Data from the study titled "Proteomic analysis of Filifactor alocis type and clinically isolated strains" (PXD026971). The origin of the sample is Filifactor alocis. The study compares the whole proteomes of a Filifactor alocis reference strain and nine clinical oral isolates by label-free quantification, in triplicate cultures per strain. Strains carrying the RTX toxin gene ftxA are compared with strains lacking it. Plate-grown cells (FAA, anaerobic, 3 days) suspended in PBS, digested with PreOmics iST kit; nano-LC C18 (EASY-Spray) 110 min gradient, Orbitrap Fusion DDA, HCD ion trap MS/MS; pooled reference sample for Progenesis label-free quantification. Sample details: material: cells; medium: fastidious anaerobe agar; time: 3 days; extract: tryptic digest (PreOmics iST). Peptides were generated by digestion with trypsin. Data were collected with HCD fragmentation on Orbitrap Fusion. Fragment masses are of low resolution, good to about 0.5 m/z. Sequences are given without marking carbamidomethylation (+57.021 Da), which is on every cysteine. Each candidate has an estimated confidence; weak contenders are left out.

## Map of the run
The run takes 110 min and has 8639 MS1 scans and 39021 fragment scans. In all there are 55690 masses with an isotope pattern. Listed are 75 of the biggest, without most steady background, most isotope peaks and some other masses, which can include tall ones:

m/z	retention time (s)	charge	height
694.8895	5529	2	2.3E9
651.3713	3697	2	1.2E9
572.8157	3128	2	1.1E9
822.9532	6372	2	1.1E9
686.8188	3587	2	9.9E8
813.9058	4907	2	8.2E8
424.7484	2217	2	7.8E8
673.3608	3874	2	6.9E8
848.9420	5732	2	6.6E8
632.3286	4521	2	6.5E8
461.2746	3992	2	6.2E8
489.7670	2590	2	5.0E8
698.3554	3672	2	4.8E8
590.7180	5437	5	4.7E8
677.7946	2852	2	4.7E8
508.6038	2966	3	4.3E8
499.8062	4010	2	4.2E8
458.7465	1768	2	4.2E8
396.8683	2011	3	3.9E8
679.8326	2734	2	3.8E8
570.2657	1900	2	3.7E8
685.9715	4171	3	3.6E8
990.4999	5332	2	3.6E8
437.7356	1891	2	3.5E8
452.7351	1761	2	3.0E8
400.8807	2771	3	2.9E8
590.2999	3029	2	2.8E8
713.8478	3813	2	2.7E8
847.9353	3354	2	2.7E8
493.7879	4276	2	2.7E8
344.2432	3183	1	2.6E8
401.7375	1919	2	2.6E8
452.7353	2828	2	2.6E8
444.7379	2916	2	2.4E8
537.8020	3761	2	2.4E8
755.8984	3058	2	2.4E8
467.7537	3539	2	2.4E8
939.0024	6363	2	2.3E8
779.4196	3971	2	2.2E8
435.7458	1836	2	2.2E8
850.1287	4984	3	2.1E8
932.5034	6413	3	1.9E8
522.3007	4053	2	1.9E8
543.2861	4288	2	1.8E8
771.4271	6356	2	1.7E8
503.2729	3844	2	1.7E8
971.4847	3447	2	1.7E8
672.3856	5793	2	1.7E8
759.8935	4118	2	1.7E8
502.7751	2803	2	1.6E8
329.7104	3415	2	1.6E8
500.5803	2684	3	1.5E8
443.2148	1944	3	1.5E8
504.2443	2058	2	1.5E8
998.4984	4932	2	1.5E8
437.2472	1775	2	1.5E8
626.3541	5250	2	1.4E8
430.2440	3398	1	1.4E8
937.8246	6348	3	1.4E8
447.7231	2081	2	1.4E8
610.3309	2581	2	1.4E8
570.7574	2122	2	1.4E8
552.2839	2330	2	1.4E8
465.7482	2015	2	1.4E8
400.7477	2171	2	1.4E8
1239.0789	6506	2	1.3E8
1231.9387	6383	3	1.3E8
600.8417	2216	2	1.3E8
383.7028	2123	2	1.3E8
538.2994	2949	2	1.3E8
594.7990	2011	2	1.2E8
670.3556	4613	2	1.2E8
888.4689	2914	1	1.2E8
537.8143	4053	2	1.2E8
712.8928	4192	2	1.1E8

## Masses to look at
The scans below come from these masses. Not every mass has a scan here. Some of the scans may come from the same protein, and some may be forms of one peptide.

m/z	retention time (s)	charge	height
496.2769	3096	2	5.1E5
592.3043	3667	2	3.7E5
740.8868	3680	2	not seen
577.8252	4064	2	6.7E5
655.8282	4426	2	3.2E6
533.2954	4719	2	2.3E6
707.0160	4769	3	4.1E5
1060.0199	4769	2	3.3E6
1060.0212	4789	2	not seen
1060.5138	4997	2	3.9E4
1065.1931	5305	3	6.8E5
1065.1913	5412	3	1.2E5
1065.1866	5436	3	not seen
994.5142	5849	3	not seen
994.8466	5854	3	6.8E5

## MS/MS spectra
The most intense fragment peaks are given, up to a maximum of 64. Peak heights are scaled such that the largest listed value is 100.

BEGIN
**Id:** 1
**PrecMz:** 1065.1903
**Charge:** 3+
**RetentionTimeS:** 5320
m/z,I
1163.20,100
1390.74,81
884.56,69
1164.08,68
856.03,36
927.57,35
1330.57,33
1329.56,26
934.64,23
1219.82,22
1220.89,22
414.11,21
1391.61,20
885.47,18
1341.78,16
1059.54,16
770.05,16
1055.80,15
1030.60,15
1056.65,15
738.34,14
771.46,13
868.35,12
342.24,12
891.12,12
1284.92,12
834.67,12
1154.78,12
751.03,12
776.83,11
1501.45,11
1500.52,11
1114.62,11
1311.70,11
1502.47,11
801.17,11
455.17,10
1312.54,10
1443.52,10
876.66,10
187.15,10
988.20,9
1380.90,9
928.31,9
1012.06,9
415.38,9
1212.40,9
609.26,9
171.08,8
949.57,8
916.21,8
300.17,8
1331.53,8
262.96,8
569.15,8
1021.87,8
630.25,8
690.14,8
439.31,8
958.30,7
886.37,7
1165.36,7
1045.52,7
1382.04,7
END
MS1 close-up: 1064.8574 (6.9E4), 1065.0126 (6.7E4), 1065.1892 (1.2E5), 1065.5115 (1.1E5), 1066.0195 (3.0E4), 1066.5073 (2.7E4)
Ranking:
- LGENPDELPNGYLIDNKDETQFTLTLDK via the M+1 peak 0.50
- LGENPDELPN[Deamidated]GYLIDNKDETQFTLTLDK 0.35
Protein: Uncharacterized protein (HMPREF0389_01339, D6GTA1), if the peptide is right
Assignments under the best match:
- y20²⁺, 1163.20
- y24³⁺, 927.57
- y21²⁺, 1219.82
- b4, 414.11
- y23²⁺, 1341.78
- b7-NH3, 738.34
- b8, 868.35
- y15²⁺, 891.12
- y14²⁺, 834.67
- y13²⁺, 776.83
- b20²⁺ or y19²⁺, 1114.62
- b6-NH3, 609.26
- b2, 171.08
- b3, 300.17

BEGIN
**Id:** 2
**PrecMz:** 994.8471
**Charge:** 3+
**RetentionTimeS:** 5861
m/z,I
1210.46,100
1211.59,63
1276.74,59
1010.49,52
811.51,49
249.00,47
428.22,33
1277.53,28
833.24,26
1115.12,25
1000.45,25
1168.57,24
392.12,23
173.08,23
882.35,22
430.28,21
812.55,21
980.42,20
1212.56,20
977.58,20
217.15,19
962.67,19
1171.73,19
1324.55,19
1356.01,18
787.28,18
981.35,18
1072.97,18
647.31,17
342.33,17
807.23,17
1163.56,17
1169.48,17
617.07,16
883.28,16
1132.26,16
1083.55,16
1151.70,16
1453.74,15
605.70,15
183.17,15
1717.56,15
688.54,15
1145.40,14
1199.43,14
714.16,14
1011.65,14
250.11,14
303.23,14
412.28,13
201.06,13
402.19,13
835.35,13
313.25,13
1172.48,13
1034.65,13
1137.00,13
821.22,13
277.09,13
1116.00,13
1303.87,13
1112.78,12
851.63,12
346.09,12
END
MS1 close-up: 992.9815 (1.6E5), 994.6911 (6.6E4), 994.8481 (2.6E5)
Ranking:
- VTAGTPILAVENVDDYIPISEHWINSK via the M+1 peak 0.90
Protein: LexA repressor (lexA, D6GR90)
Assignments:
- y10, 1210.46
- y10 13C, 1211.59
- y22²⁺, 1276.74
- y19²⁺, 1115.12
- y8, 1000.45
- b22²⁺, 1168.57
- a2, 173.08
- b5, 430.28
- y2-NH3, 217.15
- y20²⁺, 1171.73
- y24²⁺, 1356.01
- y5, 647.31
- b2-H2O, 183.17
- b5-H2O, 412.28
- b2, 201.06
- a5, 402.19
- b11-H2O, 1034.65
- y22³⁺, 851.63

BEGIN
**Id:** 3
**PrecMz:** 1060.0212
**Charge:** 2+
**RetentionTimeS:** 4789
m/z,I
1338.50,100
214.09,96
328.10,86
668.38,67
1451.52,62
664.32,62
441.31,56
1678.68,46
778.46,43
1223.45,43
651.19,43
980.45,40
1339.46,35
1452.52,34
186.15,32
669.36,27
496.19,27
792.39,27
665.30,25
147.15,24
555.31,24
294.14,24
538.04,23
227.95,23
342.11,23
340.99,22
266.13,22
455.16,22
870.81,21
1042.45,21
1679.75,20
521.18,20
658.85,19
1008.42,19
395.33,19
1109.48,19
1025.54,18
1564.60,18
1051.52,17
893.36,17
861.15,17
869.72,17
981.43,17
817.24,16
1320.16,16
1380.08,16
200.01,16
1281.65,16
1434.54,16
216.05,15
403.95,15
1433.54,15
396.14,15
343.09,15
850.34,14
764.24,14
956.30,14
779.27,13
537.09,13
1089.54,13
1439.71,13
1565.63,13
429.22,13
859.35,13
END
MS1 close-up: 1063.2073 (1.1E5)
Ranking:
- NVNINLLDNESDNPATTFK 0.99
Protein: Uncharacterized protein (HMPREF0389_01339, D6GTA1)
Assignments:
- y12, 1338.50
- b2, 214.09
- b3, 328.10
- b6, 668.38
- y13, 1451.52
- y6, 664.32
- b4, 441.31
- y15, 1678.68
- y7, 778.46
- y11, 1223.45
- y9, 980.45
- y12 13C, 1339.46
- y13 13C, 1452.52
- a2, 186.15
- b6 13C, 669.36
- y4, 496.19
- y6 13C, 665.30
- y1, 147.15
- b5, 555.31
- y2, 294.14
- y15 13C, 1679.75
- y3, 395.33
- y10, 1109.48
- y14, 1564.60
- y8, 893.36
- y9 13C, 981.43
- y13-NH3, 1434.54
- y13-H2O, 1433.54
- y7 13C, 779.27
- y14 13C, 1565.63

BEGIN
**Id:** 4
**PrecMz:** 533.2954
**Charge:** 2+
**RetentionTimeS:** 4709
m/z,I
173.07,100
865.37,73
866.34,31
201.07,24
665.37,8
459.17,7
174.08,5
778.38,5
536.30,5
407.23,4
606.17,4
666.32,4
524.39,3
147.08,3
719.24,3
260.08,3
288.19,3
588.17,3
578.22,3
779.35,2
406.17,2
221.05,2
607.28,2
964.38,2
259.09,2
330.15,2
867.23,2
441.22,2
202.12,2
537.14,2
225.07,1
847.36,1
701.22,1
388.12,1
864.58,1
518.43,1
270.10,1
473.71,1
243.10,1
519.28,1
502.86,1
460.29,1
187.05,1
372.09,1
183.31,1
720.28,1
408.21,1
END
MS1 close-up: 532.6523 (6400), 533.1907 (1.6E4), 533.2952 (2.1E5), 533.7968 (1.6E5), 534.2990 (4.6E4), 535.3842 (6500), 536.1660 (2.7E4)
Ranking:
- TVSLEEFLK 0.99
Protein: Uncharacterized protein (HMPREF0389_01339, D6GTA1)
Assignments:
- a2, 173.07
- y7, 865.37
- y7 13C, 866.34
- b2, 201.07
- y5, 665.37
- y4, 536.30
- y3, 407.23
- y5 13C, 666.32
- precursor-H2O²⁺, 524.39
- y1, 147.08
- b3, 288.19
- y8, 964.38
- y4 13C, 537.14
- y3 13C, 408.21

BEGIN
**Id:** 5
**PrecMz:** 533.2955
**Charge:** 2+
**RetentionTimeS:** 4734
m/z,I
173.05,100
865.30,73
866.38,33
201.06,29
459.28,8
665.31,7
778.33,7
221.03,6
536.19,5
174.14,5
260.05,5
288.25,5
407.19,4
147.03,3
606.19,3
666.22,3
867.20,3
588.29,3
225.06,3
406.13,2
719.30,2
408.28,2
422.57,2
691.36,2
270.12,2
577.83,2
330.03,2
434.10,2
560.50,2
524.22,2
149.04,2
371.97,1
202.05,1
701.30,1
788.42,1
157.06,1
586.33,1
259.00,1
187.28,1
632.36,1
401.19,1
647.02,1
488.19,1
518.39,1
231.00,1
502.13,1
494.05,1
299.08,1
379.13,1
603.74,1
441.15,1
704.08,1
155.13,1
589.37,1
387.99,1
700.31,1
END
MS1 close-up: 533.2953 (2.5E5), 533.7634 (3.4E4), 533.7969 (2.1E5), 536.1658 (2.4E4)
Same precursor as scan 4 and at about the same time. Shared peaks include scan 4's b2, y1, y3, y4, y5 and y7.
Ranking:
- TVSLEEFLK 0.99
Protein: Uncharacterized protein (HMPREF0389_01339, D6GTA1)
Assignments:
- a2, 173.05
- y7, 865.30
- y7 13C, 866.38
- b2, 201.06
- y5, 665.31
- y4, 536.19
- y3, 407.19
- y1, 147.03
- y5 13C, 666.22
- b3-H2O, 270.12

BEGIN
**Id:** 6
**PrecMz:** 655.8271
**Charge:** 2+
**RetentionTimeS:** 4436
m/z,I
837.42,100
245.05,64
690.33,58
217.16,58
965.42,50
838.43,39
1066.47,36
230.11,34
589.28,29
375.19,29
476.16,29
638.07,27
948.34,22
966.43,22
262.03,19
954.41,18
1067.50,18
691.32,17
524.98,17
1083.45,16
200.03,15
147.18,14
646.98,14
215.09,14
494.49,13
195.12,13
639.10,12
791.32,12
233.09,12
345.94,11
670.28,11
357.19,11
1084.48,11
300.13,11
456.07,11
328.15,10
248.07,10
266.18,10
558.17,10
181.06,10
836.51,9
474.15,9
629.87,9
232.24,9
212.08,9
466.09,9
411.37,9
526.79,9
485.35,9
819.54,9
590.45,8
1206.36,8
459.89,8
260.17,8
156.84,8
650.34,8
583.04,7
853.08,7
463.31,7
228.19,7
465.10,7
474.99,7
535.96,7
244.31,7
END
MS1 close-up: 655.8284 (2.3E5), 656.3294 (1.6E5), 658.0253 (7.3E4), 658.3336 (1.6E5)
Ranking:
- DETQFTLTLDK 0.99
Protein: Uncharacterized protein (HMPREF0389_01339, D6GTA1)
Assignments:
- y7, 837.42
- b2, 245.05
- y6, 690.33
- a2, 217.16
- y8, 965.42
- y7 13C, 838.43
- y9, 1066.47
- y5, 589.28
- y3, 375.19
- y4, 476.16
- y8 13C, 966.43
- y2, 262.03
- y9 13C, 1067.50
- y6 13C, 691.32
- y1, 147.18
- precursor-H2O²⁺, 646.98
- b3 or y6²⁺, 345.94
- y3-H2O, 357.19
- b4-H2O, 456.07
- b4, 474.15
- y5 13C, 590.45

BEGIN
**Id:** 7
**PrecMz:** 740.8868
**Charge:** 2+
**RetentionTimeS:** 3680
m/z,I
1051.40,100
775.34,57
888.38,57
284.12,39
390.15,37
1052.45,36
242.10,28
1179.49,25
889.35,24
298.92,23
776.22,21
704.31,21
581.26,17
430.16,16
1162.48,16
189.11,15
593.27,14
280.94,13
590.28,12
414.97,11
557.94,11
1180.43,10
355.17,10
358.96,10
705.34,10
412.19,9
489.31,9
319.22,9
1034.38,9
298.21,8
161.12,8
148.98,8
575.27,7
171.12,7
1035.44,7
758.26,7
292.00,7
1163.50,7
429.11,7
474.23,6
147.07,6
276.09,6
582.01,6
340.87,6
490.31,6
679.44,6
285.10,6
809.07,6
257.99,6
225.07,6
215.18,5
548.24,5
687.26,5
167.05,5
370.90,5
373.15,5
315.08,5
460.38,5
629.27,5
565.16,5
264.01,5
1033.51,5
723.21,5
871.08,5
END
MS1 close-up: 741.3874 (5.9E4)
Ranking:
- STLQYIANTVNEK 0.99
Protein: LexA repressor (lexA, D6GR90)
Assignments:
- y9, 1051.40
- y7, 775.34
- y8, 888.38
- b3-H2O, 284.12
- y3, 390.15
- y9 13C, 1052.45
- y10, 1179.49
- y8 13C, 889.35
- y7 13C, 776.22
- y6, 704.31
- y10-H2O²⁺, 581.26
- b4, 430.16
- y10-NH3, 1162.48
- b2, 189.11
- b5, 593.27
- y5, 590.28
- y10 13C, 1180.43
- y6 13C, 705.34
- b4-H2O, 412.19
- y4, 489.31
- y9-NH3, 1034.38
- a2, 161.12
- b5-H2O, 575.27
- b2-H2O, 171.12
- y9-NH3 13C, 1035.44
- y7-NH3, 758.26
- y10-NH3 13C, 1163.50
- y1, 147.07
- y2, 276.09
- y6-NH3, 687.26
- y3-NH3, 373.15
- a5, 565.16
- y9-H2O, 1033.51

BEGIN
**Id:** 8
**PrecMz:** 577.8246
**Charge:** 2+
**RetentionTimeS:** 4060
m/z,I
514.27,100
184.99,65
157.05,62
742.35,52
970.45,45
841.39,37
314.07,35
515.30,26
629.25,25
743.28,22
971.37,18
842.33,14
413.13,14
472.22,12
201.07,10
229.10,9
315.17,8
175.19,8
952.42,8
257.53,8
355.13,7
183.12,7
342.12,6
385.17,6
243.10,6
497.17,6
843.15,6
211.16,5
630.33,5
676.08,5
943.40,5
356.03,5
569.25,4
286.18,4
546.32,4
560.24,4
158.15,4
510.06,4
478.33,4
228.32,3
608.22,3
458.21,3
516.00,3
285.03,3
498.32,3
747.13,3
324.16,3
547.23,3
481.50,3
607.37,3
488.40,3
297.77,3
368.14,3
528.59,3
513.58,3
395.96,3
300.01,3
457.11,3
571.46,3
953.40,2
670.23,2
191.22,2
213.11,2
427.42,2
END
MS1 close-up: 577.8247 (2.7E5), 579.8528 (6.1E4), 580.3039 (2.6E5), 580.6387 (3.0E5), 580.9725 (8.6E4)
Ranking:
- ALEVIDPIER 0.99
Protein: LexA repressor (lexA, D6GR90)
Assignments:
- y4, 514.27
- b2, 184.99
- a2 or y1-H2O, 157.05
- y6, 742.35
- y8, 970.45
- y7, 841.39
- b3, 314.07
- y4 13C, 515.30
- y5, 629.25
- y6 13C, 743.28
- y8 13C, 971.37
- y7 13C, 842.33
- b4, 413.13
- y1, 175.19
- a4, 385.17
- y4-NH3, 497.17
- y5 13C, 630.33

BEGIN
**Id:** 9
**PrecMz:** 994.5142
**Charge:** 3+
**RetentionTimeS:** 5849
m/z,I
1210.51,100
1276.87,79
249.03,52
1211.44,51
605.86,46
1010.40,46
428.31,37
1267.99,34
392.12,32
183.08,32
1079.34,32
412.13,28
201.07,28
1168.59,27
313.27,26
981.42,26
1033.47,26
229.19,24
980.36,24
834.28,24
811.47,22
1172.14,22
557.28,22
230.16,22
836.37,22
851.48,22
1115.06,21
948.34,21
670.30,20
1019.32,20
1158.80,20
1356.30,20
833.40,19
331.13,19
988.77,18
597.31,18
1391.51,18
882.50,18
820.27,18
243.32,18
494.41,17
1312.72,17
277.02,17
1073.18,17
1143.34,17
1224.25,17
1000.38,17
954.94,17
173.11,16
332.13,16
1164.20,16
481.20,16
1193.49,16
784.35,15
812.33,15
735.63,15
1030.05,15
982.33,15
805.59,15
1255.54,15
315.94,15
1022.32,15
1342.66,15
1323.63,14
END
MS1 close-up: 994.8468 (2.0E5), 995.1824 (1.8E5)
Ranking:
- VTAGTPILAVENVDDYIPISEHWINSK 0.90
Protein: LexA repressor (lexA, D6GR90)
Assignments:
- y10, 1210.51
- y22²⁺, 1276.87
- y10 13C, 1211.44
- y10²⁺, 605.86
- b2-H2O, 183.08
- y18²⁺, 1079.34
- b5-H2O, 412.13
- b2, 201.07
- b22²⁺, 1168.59
- y9²⁺, 557.28
- y19²⁺, 1115.06
- y3-NH3, 331.13
- precursor-H2O³⁺, 988.77
- y25²⁺, 1391.51
- y8, 1000.38
- a2, 173.11
- y6, 784.35
- y17²⁺, 1030.05
- y11, 1323.63

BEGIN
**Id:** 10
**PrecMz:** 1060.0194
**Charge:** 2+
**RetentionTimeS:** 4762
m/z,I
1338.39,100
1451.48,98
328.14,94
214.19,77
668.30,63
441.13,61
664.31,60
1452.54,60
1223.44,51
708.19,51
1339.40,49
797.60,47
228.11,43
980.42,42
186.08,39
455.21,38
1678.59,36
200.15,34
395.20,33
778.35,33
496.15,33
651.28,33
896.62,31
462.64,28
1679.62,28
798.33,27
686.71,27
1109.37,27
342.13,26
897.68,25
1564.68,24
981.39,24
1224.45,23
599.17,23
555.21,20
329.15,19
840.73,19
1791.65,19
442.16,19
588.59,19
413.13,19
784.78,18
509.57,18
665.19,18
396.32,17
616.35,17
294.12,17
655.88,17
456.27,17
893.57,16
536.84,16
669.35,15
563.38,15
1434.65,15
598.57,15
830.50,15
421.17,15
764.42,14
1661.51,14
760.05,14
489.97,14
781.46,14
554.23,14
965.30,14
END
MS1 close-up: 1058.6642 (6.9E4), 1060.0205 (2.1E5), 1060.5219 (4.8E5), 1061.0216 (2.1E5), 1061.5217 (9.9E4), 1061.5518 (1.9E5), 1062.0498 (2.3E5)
Same precursor as scan 3 and at about the same time. Shared peaks include scan 3's y8, y9, y10, y11, y12, y13, y14 and y15.
Ranking:
- NVNINLLDNESDNPATTFK 0.99
Protein: Uncharacterized protein (HMPREF0389_01339, D6GTA1)
Assignments:
- y12, 1338.39
- y13, 1451.48
- b3, 328.14
- b2, 214.19
- b6, 668.30
- b4, 441.13
- y6, 664.31
- y13 13C, 1452.54
- y11, 1223.44
- y12 13C, 1339.40
- y9, 980.42
- a2, 186.08
- y15, 1678.59
- y3, 395.20
- y7, 778.35
- y4, 496.15
- b6-NH3, 651.28
- y16²⁺ or b8, 896.62
- y15 13C, 1679.62
- y10, 1109.37
- y14, 1564.68
- y9 13C, 981.39
- y11 13C, 1224.45
- b5, 555.21
- y16, 1791.65
- b4 13C, 442.16
- a4, 413.13
- y6 13C, 665.19
- y2, 294.12
- y8, 893.57
- b6 13C, 669.35
- y13-NH3, 1434.65
- b7-NH3, 764.42
- b7, 781.46

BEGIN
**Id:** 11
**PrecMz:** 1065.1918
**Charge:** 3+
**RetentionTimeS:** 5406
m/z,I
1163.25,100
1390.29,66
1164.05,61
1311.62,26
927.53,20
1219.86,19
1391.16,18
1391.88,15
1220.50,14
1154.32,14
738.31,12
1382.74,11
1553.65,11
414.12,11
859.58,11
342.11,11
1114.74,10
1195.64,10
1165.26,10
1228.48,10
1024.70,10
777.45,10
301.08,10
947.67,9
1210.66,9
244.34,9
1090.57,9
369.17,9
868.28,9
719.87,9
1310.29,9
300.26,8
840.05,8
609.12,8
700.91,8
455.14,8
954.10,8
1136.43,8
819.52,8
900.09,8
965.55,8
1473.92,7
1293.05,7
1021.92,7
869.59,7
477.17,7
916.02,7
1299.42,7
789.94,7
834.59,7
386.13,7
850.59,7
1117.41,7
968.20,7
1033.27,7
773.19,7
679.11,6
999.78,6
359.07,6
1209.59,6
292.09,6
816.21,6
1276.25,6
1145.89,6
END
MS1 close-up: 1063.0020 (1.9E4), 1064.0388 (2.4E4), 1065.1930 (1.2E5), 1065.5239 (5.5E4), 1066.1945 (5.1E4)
Ranking:
- LGENPDELPNGYLIDNKDETQFTLTLDK via the M+1 peak 0.85
Protein: Uncharacterized protein (HMPREF0389_01339, D6GTA1)
Assignments:
- y20²⁺, 1163.25
- y24²⁺, 1390.29
- y24³⁺, 927.53
- y21²⁺, 1219.86
- y20-H2O²⁺, 1154.32
- b7-NH3, 738.31
- b4, 414.12
- y19²⁺ or b20²⁺, 1114.74
- y10, 1195.64
- y16²⁺, 947.67
- y21-H2O²⁺, 1210.66
- b8, 868.28
- y12²⁺, 719.87
- b3, 300.26
- b6-NH3, 609.12
- b11, 1136.43
- y7-H2O, 819.52
- b12, 1299.42
- y14²⁺, 834.59
- a4, 386.13
- b18²⁺, 999.78

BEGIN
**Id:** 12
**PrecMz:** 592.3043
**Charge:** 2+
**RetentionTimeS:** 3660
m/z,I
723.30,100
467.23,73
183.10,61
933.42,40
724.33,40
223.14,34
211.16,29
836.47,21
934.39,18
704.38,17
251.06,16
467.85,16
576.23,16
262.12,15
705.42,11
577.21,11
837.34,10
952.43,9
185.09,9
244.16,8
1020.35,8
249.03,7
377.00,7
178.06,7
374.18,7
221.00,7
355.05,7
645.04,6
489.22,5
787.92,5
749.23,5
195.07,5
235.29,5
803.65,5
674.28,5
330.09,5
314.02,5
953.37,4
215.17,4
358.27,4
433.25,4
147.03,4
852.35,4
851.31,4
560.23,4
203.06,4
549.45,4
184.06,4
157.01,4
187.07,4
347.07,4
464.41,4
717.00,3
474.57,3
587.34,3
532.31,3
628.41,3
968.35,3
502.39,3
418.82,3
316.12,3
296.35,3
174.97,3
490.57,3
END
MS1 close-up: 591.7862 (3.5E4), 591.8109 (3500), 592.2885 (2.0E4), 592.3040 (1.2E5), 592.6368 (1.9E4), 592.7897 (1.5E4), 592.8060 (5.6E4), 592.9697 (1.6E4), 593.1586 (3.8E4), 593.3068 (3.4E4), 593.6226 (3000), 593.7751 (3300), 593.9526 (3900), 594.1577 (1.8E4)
Ranking:
- YSPIFSDNIK 0.99
Protein: LexA repressor (lexA, D6GR90)
Assignments:
- y6, 723.30
- y8²⁺, 467.23
- y8, 933.42
- y6 13C, 724.33
- a2, 223.14
- y7, 836.47
- y8 13C, 934.39
- b2, 251.06
- y5, 576.23
- y7 13C, 837.34
- y9 or b9-NH3, 1020.35
- y3, 374.18
- y4, 489.22
- b3-H2O, 330.09
- a4, 433.25
- y1, 147.03
- y7²⁺, 418.82

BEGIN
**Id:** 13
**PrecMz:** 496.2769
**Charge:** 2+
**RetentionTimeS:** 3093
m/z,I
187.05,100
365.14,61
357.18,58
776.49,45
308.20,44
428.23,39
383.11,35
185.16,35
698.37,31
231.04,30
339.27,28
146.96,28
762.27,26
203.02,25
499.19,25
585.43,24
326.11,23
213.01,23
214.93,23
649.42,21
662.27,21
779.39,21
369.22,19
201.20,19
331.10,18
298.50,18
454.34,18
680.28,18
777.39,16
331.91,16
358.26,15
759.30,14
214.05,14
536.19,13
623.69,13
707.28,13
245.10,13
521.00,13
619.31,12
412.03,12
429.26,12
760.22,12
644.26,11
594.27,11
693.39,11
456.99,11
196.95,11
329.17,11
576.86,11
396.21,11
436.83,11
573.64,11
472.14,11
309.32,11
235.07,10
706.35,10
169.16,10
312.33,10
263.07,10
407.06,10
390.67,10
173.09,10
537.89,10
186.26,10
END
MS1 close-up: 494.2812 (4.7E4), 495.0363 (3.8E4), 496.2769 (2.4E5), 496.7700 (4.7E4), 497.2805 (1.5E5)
Ranking:
- VDGAEIIFK 0.95
Protein: SLH domain-containing protein (HMPREF0389_01110, D6GQY2)
Assignments:
- a2, 187.05
- b7, 698.37
- y1, 146.96
- b2, 214.93
- y5, 649.42
- b7-H2O, 680.28
- b2-H2O, 196.95
- b5, 472.14

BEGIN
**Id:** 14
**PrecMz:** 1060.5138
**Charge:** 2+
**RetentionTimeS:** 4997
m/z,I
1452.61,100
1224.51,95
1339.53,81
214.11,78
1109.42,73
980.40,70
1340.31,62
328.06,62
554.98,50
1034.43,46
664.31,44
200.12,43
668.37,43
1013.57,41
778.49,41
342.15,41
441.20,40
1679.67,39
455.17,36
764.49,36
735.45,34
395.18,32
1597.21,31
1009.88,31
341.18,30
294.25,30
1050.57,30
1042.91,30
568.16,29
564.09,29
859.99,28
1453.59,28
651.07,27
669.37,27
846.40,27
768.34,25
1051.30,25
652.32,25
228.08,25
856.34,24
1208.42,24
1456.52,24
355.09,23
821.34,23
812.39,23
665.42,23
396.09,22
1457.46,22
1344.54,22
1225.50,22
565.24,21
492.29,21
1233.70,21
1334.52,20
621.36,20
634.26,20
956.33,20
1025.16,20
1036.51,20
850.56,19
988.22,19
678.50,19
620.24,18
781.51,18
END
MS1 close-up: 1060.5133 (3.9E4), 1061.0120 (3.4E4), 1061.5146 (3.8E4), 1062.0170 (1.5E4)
Compared with scan 3, the neutral mass is about 0.99 Da heavier. Recurring here: that scan's b4, b6, y2, y3, y6, y7, y9 and y10.
Ranking:
- NVNINLLDN[Deamidated]ESDNPATTFK 0.98
Protein: Uncharacterized protein (HMPREF0389_01339, D6GTA1)
Assignments:
- y13, 1452.61
- y11, 1224.51
- y12, 1339.53
- b2, 214.11
- y10, 1109.42
- y9, 980.40
- b3, 328.06
- y6, 664.31
- b6, 668.37
- y7, 778.49
- b4, 441.20
- y15, 1679.67
- y3, 395.18
- y2, 294.25
- y13 13C, 1453.59
- precursor-H2O²⁺, 1051.30
- b13, 1456.52
- y6 13C, 665.42
- b13 13C, 1457.46
- y11 13C, 1225.50
- b7, 781.51

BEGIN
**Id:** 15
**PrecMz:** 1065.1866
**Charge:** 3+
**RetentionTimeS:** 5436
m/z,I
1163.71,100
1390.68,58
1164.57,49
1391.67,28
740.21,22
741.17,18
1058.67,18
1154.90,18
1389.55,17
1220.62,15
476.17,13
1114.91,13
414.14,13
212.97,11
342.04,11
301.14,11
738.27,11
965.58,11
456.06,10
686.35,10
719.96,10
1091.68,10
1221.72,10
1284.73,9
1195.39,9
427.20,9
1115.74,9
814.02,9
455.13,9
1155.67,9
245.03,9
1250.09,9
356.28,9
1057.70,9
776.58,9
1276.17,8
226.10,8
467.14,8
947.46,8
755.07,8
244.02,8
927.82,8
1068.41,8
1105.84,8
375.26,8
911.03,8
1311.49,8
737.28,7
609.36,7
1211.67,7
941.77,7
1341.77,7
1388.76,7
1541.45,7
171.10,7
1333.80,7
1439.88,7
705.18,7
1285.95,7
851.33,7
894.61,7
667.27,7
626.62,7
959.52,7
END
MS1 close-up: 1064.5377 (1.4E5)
Ranking:
- LGENPDELPN[Deamidated]GYLIDNKDETQFTLTLDK 0.85
Protein: Uncharacterized protein (HMPREF0389_01339, D6GTA1)
Assignments:
- y20²⁺, 1163.71
- y24²⁺, 1390.68
- y4, 476.17
- y19²⁺ or b20²⁺, 1114.91
- b4, 414.14
- b7-NH3, 738.27
- y17³⁺, 686.35
- y12²⁺, 719.96
- y22²⁺, 1284.73
- y10, 1195.39
- y21³⁺, 814.02
- y2-NH3, 245.03
- y18²⁺, 1057.70
- y2-H2O, 244.02
- y3, 375.26
- b7-H2O, 737.28
- b2, 171.10
- b8-NH3, 851.33

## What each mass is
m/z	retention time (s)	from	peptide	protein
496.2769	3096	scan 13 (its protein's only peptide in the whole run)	VDGAEIIFK	SLH domain-containing protein (D6GQY2) (rests on one peptide)
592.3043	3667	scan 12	YSPIFSDNIK	lexA
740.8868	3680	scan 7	STLQYIANTVNEK	lexA
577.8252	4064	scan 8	ALEVIDPIER	lexA
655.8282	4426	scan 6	DETQFTLTLDK	Uncharacterized protein (D6GTA1)
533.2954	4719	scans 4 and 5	TVSLEEFLK	Uncharacterized protein (D6GTA1)
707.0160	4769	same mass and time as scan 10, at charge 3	NVNINLLDNESDNPATTFK	Uncharacterized protein (D6GTA1)
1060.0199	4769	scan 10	NVNINLLDNESDNPATTFK	Uncharacterized protein (D6GTA1)
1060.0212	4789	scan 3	NVNINLLDNESDNPATTFK	Uncharacterized protein (D6GTA1)
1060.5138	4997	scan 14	NVNINLLDN[Deamidated]ESDNPATTFK	Uncharacterized protein (D6GTA1)
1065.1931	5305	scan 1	LGENPDELPNGYLIDNKDETQFTLTLDK via the M+1 peak (only a guess)	Uncharacterized protein (D6GTA1), if the peptide is right
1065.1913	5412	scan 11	LGENPDELPNGYLIDNKDETQFTLTLDK via the M+1 peak	Uncharacterized protein (D6GTA1)
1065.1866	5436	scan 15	LGENPDELPN[Deamidated]GYLIDNKDETQFTLTLDK	Uncharacterized protein (D6GTA1)
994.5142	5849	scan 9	VTAGTPILAVENVDDYIPISEHWINSK	lexA
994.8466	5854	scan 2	VTAGTPILAVENVDDYIPISEHWINSK via the M+1 peak	lexA

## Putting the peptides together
- Scans 2, 7, 8, 9 and 12: 4 peptides of LexA repressor (lexA, D6GR90). These scans cover residues 11-23, 66-75, 92-118 and 185-194 of its 207 residues.
- Scans 3, 4, 5, 6, 10, 11, 14 and 15: 4 peptides of Uncharacterized protein (HMPREF0389_01339, D6GTA1). These scans cover residues 107-162 of its 191 residues. Scan 1 may belong here too.